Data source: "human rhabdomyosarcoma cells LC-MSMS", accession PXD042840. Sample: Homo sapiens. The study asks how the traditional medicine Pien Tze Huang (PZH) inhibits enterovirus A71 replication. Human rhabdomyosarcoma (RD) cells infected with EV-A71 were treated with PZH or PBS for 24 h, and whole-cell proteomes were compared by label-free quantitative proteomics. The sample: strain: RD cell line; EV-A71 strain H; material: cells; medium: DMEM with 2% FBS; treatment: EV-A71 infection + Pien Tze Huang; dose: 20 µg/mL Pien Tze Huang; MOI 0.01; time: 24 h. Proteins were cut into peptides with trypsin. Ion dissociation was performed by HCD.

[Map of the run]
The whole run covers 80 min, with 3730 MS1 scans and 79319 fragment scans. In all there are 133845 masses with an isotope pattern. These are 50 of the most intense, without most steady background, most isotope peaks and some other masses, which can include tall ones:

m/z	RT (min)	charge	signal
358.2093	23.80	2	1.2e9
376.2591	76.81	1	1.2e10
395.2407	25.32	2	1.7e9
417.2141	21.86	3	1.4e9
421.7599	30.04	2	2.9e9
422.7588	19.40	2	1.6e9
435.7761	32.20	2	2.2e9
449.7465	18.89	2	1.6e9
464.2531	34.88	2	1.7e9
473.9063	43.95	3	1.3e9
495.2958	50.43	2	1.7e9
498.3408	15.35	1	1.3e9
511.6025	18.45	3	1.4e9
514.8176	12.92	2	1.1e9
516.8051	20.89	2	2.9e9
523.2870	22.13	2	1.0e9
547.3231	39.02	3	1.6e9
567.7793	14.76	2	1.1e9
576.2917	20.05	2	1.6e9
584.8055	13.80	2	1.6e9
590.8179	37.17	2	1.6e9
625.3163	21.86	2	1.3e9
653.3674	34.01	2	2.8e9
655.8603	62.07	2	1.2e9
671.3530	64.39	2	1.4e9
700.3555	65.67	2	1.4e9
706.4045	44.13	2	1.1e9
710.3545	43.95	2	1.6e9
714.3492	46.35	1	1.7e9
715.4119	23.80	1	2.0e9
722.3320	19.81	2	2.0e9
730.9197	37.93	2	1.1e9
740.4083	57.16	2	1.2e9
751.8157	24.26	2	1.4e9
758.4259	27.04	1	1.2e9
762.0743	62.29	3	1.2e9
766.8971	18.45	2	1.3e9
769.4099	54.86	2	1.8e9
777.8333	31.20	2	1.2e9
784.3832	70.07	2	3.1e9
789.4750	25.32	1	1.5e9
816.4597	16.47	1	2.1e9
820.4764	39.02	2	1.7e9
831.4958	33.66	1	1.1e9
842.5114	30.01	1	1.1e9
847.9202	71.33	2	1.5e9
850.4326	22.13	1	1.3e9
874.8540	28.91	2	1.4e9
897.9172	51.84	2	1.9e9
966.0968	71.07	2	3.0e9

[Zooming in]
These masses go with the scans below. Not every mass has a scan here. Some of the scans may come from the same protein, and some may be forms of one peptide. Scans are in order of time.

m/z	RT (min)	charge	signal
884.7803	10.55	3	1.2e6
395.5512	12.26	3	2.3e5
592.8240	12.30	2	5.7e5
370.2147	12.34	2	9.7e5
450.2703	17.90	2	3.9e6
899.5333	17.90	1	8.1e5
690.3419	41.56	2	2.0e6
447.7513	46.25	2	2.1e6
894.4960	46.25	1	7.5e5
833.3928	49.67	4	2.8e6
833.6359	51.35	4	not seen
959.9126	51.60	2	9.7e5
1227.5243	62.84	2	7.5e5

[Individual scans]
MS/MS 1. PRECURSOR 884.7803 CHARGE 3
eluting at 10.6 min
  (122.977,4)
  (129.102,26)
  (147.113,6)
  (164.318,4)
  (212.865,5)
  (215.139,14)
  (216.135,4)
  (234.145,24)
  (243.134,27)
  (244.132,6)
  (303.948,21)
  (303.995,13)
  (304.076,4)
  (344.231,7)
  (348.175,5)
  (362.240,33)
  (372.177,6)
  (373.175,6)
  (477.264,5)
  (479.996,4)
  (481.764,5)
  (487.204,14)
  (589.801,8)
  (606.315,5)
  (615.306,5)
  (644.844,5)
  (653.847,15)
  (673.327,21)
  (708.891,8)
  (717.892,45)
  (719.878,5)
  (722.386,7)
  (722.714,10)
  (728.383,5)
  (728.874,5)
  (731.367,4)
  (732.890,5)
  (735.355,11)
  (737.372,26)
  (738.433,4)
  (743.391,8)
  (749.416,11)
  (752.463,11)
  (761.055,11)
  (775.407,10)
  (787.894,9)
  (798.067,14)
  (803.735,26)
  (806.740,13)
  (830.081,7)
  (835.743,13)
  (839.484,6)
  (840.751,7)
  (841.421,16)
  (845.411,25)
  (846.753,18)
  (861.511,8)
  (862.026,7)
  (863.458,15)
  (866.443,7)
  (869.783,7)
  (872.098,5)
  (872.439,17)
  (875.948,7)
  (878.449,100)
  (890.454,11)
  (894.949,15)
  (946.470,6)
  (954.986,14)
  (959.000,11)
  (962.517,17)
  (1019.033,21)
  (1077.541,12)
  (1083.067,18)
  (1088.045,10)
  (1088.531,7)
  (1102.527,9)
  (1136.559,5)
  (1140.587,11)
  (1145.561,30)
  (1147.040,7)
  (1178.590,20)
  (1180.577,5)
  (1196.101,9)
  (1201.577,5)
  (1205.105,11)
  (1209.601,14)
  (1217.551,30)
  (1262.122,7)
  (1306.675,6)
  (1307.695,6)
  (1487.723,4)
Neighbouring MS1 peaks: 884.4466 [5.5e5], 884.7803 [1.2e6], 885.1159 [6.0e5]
Best candidate: FSIVGTRSNDPVAYALAEM[+15.9949]LKEN[-17.0265]K (less likely, 30%); else LEEATAARAVAFAAASRGEC[+57.0215]TETLR selected as M+1 (less likely, 5%)
Another sequence also explains some of the peaks.
Ions assigned, assuming the first:
y1-H2O: 129.102
b9: 962.517
precursor-CH4SO+++: 863.458
y22++: 1209.601
b10: 1077.541
b21++: 1140.587
b22++: 1205.105
b22-H2O++: 1196.101
y2: 244.132
y3: 373.175
b18++: 946.470
y1: 147.113
b9++: 481.764
y13-NH3++: 731.367

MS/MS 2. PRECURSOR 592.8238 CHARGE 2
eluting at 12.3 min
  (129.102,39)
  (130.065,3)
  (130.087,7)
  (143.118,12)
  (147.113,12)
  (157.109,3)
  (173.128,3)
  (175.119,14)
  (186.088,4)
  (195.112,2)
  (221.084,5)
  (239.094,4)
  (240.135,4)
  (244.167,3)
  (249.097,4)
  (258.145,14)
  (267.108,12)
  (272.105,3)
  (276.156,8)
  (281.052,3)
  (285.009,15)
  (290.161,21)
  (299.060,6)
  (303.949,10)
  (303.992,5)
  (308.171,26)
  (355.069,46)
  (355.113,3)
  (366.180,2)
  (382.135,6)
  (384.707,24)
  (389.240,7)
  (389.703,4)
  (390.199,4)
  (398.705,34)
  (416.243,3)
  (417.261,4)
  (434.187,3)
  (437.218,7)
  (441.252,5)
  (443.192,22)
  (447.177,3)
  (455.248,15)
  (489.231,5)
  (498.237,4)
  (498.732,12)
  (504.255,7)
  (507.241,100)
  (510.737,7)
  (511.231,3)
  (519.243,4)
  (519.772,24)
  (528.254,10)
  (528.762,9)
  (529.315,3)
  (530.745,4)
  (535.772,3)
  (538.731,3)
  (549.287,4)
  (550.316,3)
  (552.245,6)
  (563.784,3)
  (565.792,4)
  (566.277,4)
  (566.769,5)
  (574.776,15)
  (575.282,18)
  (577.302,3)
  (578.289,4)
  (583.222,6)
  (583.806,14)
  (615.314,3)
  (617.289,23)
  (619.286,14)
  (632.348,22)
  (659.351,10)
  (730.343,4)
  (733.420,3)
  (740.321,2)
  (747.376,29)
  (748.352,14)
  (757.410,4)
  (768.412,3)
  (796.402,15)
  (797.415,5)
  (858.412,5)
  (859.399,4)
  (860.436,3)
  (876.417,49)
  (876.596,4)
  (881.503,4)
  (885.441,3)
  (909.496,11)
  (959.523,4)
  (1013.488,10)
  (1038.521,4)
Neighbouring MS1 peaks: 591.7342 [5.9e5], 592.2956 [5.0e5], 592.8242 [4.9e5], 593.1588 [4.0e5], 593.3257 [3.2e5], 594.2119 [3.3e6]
Best candidate: RSLTNSHLEK (highly likely, 90%)
Ions assigned:
y1-H2O: 129.102
b7++: 398.705
b9++: 519.772
b7: 796.402
b8++: 455.248
y2-H2O: 258.145
precursor-H2O++: 583.806
y1: 147.113
b8: 909.496
b6: 659.351
y2: 276.156
y3: 389.240
y1-NH3: 130.087
b4-NH3: 441.252
b7-NH3++: 390.199
b7-H2O++: 389.703
b9: 1038.521
a7: 768.412

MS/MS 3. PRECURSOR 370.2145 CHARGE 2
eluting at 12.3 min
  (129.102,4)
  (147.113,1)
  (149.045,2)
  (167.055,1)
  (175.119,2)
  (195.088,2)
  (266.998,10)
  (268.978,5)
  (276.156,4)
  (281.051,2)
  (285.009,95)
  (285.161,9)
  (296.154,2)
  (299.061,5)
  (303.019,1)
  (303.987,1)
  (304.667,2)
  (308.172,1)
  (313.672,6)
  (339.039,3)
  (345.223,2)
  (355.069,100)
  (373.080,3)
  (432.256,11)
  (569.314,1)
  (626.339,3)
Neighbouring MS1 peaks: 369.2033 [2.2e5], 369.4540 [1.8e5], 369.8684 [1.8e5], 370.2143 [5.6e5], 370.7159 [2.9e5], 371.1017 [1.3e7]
Best candidate: LGHSIGR (highly likely, 90%)
Ions assigned:
y4: 432.256
y5++: 285.161
y6++: 313.672
y5-H2O++: 276.156
y6: 626.339
y3: 345.223
y1: 175.119
y6-H2O++: 304.667
y5: 569.314
b3: 308.172

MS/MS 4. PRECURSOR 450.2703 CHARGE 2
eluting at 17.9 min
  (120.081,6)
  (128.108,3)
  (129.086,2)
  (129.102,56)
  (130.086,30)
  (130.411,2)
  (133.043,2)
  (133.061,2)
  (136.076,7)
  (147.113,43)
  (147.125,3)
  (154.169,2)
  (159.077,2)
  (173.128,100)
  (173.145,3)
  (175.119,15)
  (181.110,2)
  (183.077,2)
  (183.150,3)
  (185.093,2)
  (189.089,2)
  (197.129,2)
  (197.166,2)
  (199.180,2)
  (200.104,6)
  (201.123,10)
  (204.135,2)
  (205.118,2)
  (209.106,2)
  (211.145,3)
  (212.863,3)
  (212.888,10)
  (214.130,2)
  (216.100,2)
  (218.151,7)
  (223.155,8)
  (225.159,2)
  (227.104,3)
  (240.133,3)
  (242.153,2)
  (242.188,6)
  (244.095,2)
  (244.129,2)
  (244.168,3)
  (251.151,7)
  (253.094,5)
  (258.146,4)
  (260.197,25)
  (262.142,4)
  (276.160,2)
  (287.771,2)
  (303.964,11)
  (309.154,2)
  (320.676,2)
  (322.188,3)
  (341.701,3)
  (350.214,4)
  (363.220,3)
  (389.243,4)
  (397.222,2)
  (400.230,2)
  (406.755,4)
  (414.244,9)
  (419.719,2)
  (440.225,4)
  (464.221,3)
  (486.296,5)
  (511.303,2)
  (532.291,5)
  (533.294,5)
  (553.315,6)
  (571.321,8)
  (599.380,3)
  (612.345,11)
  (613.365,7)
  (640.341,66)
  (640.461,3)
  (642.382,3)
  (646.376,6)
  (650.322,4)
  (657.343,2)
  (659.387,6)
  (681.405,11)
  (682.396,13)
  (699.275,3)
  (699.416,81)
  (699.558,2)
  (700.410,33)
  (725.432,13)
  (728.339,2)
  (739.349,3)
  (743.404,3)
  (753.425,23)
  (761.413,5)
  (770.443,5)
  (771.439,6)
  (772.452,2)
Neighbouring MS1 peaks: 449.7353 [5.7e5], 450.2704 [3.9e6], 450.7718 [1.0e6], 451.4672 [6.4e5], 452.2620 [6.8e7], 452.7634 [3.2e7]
Best candidate: SIGRPELK (almost certain, 99%)
Ions assigned:
a2: 173.128
y6: 699.416
b6: 640.341
y1-H2O: 129.102
y1: 147.113
y1-NH3: 130.086
y2: 260.197
b7: 753.425
y6-NH3: 682.396
a7: 725.432
a6: 612.345
y6-H2O: 681.405
b2: 201.123
b4: 414.244
y2-H2O: 242.188
y4: 486.296
y3: 389.243
int(GRPE): 440.225
y6++: 350.214
y7++: 406.755
b3: 258.146
b3-H2O: 240.133
int(PE): 227.104
y5: 642.382
y6-NH3++: 341.701
b5: 511.303
b4-NH3: 397.222
b6++: 320.676
int(GR): 214.130

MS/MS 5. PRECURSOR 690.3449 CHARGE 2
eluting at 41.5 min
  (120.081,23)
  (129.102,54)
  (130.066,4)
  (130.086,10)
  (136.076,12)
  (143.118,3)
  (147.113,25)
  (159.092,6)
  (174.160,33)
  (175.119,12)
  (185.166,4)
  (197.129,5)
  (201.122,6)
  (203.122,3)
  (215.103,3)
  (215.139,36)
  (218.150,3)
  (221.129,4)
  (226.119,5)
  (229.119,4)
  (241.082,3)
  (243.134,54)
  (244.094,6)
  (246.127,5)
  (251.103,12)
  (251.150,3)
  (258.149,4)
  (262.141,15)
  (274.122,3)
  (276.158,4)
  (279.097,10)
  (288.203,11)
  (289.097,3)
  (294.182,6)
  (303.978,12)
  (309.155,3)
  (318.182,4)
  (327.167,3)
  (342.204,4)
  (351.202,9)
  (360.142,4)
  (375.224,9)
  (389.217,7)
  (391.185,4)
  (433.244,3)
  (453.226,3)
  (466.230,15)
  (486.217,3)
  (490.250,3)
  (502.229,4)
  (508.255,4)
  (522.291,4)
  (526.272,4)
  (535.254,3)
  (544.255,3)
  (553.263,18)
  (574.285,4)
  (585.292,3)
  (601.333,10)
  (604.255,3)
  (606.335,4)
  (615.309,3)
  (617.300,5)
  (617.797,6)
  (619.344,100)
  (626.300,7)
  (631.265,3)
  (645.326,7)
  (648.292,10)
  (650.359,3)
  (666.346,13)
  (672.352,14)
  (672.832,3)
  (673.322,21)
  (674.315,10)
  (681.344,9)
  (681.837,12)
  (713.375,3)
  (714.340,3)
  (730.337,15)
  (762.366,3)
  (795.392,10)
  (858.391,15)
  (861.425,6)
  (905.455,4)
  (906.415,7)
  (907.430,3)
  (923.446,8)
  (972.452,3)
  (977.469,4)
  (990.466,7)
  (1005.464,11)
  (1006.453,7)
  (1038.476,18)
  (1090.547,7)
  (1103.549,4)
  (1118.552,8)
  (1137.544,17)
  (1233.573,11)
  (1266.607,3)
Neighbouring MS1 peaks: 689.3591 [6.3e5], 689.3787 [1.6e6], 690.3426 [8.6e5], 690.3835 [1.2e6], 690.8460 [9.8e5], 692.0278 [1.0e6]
Best candidate: TRDELDQFLDK (almost certain, 99%)
Ions assigned:
y1-H2O: 129.102
y1: 147.113
imm F: 120.081
y9-NH3++: 553.263
b6: 730.337
y2: 262.141
b7: 858.391
precursor-NH3++: 681.837
b8: 1005.464
b10: 1233.573
y1-NH3: 130.086
precursor-H2O++: 681.344
y3: 375.224
b9: 1118.552
y8-NH3: 990.466
int(QFL): 389.217
a9: 1090.547
b10++ isotope: 617.797
y7-NH3: 861.425
b10++: 617.300
b4: 502.229
y4: 522.291
a8: 977.469
b5: 615.309
y5: 650.359
int(ELDQ): 486.217

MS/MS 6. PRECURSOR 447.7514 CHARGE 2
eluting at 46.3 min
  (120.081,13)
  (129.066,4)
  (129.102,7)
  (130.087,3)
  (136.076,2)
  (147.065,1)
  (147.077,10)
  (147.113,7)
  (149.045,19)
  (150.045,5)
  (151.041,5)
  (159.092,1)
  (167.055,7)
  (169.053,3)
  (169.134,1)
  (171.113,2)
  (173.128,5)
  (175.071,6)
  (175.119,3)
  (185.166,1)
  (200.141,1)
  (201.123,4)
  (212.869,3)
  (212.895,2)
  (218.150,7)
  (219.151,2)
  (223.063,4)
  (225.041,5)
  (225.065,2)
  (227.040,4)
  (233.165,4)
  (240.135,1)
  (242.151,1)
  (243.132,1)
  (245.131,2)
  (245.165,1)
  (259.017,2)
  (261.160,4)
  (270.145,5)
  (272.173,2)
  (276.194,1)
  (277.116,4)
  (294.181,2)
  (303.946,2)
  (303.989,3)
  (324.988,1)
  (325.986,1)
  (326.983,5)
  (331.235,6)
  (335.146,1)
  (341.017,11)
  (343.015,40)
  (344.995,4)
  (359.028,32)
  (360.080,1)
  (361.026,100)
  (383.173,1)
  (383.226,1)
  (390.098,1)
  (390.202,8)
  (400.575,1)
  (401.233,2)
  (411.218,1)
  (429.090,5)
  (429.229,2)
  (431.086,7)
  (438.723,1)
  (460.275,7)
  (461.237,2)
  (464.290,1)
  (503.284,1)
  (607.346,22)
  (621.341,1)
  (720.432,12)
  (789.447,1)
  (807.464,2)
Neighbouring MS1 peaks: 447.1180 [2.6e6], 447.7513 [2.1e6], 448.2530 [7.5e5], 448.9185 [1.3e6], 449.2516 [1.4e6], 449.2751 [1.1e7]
Best candidate: SSLFELAK (almost certain, 99%)
Ions assigned:
y5: 607.346
imm F: 120.081
y6: 720.432
a2: 147.077
int(LFE): 390.202
y1: 147.113
y2: 218.150
y1-H2O: 129.102
y4: 460.275
y3: 331.235
b2: 175.071
b3-H2O: 270.145
y2-NH3: 201.123
y1-NH3: 130.087
y2 isotope: 219.151
int(FELA): 461.237
y7: 807.464
y2-H2O: 200.141
int(LFEL): 503.284
y7-H2O: 789.447

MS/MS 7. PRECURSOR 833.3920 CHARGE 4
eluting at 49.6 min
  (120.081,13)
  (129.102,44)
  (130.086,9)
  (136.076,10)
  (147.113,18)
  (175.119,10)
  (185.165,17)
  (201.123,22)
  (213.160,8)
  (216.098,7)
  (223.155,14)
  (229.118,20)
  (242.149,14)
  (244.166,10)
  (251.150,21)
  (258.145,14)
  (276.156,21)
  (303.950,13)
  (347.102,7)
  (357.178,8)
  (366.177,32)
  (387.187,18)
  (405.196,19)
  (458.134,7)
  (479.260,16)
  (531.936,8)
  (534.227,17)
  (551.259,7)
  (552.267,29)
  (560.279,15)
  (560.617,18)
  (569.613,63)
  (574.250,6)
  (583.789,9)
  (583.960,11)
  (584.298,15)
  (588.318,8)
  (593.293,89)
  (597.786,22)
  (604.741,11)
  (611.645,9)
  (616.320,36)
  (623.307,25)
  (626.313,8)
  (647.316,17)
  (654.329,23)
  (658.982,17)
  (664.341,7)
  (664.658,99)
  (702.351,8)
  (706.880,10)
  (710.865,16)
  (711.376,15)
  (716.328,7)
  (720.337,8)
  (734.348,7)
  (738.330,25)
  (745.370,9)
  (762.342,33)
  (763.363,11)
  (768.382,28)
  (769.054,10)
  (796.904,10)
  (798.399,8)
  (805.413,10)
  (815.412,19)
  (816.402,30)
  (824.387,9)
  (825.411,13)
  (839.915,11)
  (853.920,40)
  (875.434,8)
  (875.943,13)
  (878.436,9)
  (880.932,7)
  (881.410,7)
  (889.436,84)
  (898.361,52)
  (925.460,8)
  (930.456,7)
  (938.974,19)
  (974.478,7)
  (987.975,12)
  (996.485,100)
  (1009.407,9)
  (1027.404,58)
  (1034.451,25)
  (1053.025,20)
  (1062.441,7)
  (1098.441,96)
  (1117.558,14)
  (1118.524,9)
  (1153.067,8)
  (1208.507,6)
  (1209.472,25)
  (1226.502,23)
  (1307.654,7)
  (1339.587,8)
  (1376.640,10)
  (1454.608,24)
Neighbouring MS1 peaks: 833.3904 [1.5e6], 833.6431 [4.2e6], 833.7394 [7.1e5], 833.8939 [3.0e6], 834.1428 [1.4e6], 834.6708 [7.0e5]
Best candidate: HIDIHPENTHILDGNAVDLQAEC[+57.0215]DAFEEK (almost certain, 99%)
Ions assigned:
b18++: 996.485
b18+++: 664.658
y9: 1098.441
b16+++: 593.293
b16++: 889.436
b15+++: 569.613
y8: 1027.404
y7: 898.361
y1-H2O: 129.102
b15++: 853.920
b5: 616.320
b3: 366.177
y4: 552.267
b13++: 768.382
y10-NH3: 1209.472
y5: 623.307
y6: 738.330
y12: 1454.608
b11++: 654.329
y10: 1226.502
int(ID-CO): 201.123
b10++: 597.786
y2: 276.156
b2: 251.150
int(ID): 229.118
b19++: 1053.025
y3: 405.196
b17++: 938.974
y1: 147.113
y3-H2O: 387.187
b4: 479.260
b12++: 710.865
int(LQ): 242.149
a2: 223.155
y2-H2O: 258.145
imm F: 120.081
b18-NH3++: 987.975
y1-NH3: 130.086
y11: 1339.587
b17+++: 626.313
b19+++: 702.351
int(DLQ): 357.178
b11: 1307.654
int(C[+57.0215]DA): 347.102
int(NT): 216.098
b17-NH3++: 930.456

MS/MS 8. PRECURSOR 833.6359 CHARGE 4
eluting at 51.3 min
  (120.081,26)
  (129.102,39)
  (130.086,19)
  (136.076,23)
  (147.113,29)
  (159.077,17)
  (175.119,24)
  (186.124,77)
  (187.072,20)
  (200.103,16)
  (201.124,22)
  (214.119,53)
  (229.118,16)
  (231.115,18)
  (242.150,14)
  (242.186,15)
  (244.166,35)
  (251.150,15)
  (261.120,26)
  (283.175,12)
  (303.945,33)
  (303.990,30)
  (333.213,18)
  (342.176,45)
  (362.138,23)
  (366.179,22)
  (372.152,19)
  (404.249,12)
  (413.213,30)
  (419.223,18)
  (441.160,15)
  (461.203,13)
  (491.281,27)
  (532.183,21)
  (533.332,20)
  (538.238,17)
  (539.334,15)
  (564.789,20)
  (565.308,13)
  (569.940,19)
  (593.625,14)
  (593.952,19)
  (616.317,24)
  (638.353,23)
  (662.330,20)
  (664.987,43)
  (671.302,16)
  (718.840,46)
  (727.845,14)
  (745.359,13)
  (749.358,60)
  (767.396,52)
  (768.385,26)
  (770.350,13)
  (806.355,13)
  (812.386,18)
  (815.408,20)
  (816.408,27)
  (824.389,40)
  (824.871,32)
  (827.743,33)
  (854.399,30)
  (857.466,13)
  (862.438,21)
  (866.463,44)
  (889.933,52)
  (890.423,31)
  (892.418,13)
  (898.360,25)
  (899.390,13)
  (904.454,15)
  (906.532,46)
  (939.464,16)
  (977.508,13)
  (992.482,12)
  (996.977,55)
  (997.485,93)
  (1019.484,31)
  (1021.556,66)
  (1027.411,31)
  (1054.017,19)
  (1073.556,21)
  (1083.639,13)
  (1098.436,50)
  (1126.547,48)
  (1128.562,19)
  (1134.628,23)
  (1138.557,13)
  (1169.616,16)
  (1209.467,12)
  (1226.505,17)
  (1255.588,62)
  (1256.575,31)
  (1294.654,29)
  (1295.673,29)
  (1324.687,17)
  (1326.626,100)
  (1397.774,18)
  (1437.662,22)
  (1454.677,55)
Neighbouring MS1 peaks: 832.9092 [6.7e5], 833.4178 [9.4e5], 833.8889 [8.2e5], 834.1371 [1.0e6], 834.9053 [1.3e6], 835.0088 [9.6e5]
Compared with scan 7, the neutral mass is about 0.98 Da heavier. Shared peaks include scan 7's b3, b5, b13++, y1, y7, y8, y9 and y10. Moved by the same mass, divided by the ion's charge: scan 7's b15++ to 854.399, b15+++ to 569.940, b16++ to 889.933, b16+++ to 593.625, b17++ to 939.464.
Best candidate: HIDIHPENTHILDGN[+0.9840]AVDLQAEC[+57.0215]DAFEEK (more likely than not, 70%); else HIDIHPEN[+0.9840]THILDGNAVDLQAEC[+57.0215]DAFEEK (less likely, 15%)
Too few site-determining ions to place the modification firmly.
Ions assigned, assuming the first:
b18++ isotope: 997.485
b18++: 996.977
b16++: 889.933
y9: 1098.436
b18+++: 664.987
y1-H2O: 129.102
y8: 1027.411
b15++: 854.399
y1: 147.113
b13++: 768.385
imm F: 120.081
y7: 898.360
b5: 616.317
b3: 366.179
b15+++: 569.940
y1-NH3: 130.086
y10: 1226.505
b17++: 939.464
b2: 251.150
b16+++: 593.625
b20+++: 745.359
y10-NH3: 1209.467

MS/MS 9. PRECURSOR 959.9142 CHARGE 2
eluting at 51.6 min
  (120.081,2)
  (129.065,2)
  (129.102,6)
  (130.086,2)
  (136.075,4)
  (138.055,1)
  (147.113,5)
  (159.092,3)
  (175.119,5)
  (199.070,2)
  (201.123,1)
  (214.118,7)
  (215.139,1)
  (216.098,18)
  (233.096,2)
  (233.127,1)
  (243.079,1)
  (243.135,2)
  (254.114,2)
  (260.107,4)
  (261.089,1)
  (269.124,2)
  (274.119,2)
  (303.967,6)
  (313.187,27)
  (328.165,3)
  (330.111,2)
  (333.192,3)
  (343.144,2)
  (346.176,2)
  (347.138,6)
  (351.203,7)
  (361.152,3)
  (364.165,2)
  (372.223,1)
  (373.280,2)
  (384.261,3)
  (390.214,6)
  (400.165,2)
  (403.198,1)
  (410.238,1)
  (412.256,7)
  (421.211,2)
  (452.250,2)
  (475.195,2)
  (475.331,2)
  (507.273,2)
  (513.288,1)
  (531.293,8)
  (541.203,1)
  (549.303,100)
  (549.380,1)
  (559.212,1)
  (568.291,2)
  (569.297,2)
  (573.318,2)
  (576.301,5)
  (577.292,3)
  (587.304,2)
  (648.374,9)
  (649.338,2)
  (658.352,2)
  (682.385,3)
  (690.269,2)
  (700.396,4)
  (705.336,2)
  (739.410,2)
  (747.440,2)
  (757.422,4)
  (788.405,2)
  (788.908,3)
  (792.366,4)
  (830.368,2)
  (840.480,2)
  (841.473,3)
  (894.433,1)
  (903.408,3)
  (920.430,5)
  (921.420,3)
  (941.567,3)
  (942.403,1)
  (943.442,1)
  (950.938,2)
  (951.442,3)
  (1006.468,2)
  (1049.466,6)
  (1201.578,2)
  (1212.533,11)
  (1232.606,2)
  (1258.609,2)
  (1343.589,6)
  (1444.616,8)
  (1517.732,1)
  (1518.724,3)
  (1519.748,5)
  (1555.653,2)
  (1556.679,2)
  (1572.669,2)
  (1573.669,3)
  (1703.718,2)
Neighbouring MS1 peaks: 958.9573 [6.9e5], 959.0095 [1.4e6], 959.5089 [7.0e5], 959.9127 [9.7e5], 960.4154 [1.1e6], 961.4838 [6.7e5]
Best candidate: TNMQTMYEQSEWGWK (almost certain, 99%)
Ions assigned:
b2: 216.098
y9: 1212.533
y11: 1444.616
y8: 1049.466
y3: 390.214
b3: 347.138
y1-H2O: 129.102
y1: 147.113
y7: 920.430
y6: 792.366
imm Y: 136.075
y2: 333.192
y7-NH3: 903.408
y12 isotope: 1573.669
int(MQT): 361.152
imm W: 159.092
b4: 475.195
y12: 1572.669
y5: 705.336
y1-NH3: 130.086
y12-NH3: 1555.653
int(MQT-H2O): 343.144
b2-NH3: 199.070
b3-NH3: 330.111
y13: 1703.718
b5-NH3: 559.212

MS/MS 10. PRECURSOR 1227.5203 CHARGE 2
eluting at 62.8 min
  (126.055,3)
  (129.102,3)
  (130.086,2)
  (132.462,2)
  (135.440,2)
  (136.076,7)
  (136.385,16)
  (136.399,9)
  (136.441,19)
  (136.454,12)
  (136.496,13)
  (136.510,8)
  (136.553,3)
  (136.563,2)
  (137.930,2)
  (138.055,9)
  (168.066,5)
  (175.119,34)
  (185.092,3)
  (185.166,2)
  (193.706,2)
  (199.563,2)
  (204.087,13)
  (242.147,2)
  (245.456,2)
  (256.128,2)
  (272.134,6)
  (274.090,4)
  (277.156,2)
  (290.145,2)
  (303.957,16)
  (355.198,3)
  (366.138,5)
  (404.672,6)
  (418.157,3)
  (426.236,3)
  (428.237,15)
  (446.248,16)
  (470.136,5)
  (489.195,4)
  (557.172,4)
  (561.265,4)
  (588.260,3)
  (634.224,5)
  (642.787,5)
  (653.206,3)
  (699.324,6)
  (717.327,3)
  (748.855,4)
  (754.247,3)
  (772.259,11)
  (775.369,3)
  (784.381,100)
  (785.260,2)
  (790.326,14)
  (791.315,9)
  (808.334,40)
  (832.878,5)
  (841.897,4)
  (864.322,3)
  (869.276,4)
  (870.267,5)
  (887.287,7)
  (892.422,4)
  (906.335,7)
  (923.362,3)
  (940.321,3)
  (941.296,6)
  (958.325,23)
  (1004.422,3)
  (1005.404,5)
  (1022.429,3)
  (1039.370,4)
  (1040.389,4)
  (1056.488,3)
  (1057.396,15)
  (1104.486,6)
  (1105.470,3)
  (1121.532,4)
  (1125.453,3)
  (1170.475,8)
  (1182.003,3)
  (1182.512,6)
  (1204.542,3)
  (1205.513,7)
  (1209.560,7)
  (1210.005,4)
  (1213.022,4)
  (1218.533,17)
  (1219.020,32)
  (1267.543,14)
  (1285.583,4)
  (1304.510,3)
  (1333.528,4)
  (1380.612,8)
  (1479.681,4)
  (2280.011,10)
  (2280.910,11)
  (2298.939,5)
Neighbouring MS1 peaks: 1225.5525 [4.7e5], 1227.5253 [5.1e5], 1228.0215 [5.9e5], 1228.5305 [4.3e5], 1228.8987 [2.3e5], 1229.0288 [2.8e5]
Best candidate: C[+39.9949]YYSNTDAVIYVVDSC[+57.0215]DRDR (more likely than not, 70%)
Ions assigned:
y13++: 784.381
y6: 808.334
y1: 175.119
precursor-NH3++: 1219.020
b8: 958.325
precursor-H2O++: 1218.533
y3: 446.248
b9: 1057.396
y3-H2O: 428.237
y6-H2O: 790.326
y10-NH3: 1267.543
b6: 772.259
y6-NH3: 791.315
y11-NH3: 1380.612
b10: 1170.475
imm Y: 136.076
y7-NH3: 906.335
b7: 887.287
y9-NH3: 1104.486
b8-NH3: 941.296
y2-H2O: 272.134
y11++: 699.324
y14-H2O++: 832.878
b3: 470.136
b7-NH3: 870.267
y8-NH3: 1005.404
y10++: 642.787
y12++: 748.855
b7-H2O: 869.276
y12-NH3: 1479.681
b11: 1333.528
y15++: 892.422
b4: 557.172
y4: 561.265
y14++: 841.897
b9-H2O: 1039.370
b6-H2O: 754.247
y8: 1022.429
y8-H2O: 1004.422
int(SNTD): 418.157
y7: 923.362
b5-H2O: 653.206
b8-H2O: 940.321
y13-H2O++: 775.369
y2: 290.145
int(IY): 277.156

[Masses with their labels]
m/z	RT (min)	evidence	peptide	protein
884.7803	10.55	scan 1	FSIVGTRSNDPVAYALAEM[+15.9949]LKEN[-17.0265]K (only a guess)	TMOD1, if the peptide is right
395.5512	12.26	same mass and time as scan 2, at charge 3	RSLTNSHLEK	SLC38A1
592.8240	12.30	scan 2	RSLTNSHLEK	SLC38A1
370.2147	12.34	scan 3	LGHSIGR	RPF1
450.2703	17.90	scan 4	SIGRPELK	PIR
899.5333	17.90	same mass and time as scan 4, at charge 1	SIGRPELK	PIR
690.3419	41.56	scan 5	TRDELDQFLDK	BOP1
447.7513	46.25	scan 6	SSLFELAK	SLC38A1
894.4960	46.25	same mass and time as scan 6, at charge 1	SSLFELAK	SLC38A1
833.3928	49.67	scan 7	HIDIHPENTHILDGNAVDLQAEC[+57.0215]DAFEEK	GNPDA1
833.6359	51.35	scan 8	HIDIHPENTHILDGN[+0.9840]AVDLQAEC[+57.0215]DAFEEK (site uncertain)	GNPDA1
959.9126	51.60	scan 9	TNMQTMYEQSEWGWK	NAA40
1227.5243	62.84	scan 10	C[+39.9949]YYSNTDAVIYVVDSC[+57.0215]DRDR (uncertain)	ARL1, if the peptide is right

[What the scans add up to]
- Scans 2 and 6: 2 peptides of Sodium-coupled neutral amino acid symporter 1 (SLC38A1, Q9H2H9). These scans cover residues 51-60 and 377-384 of its 487 residues.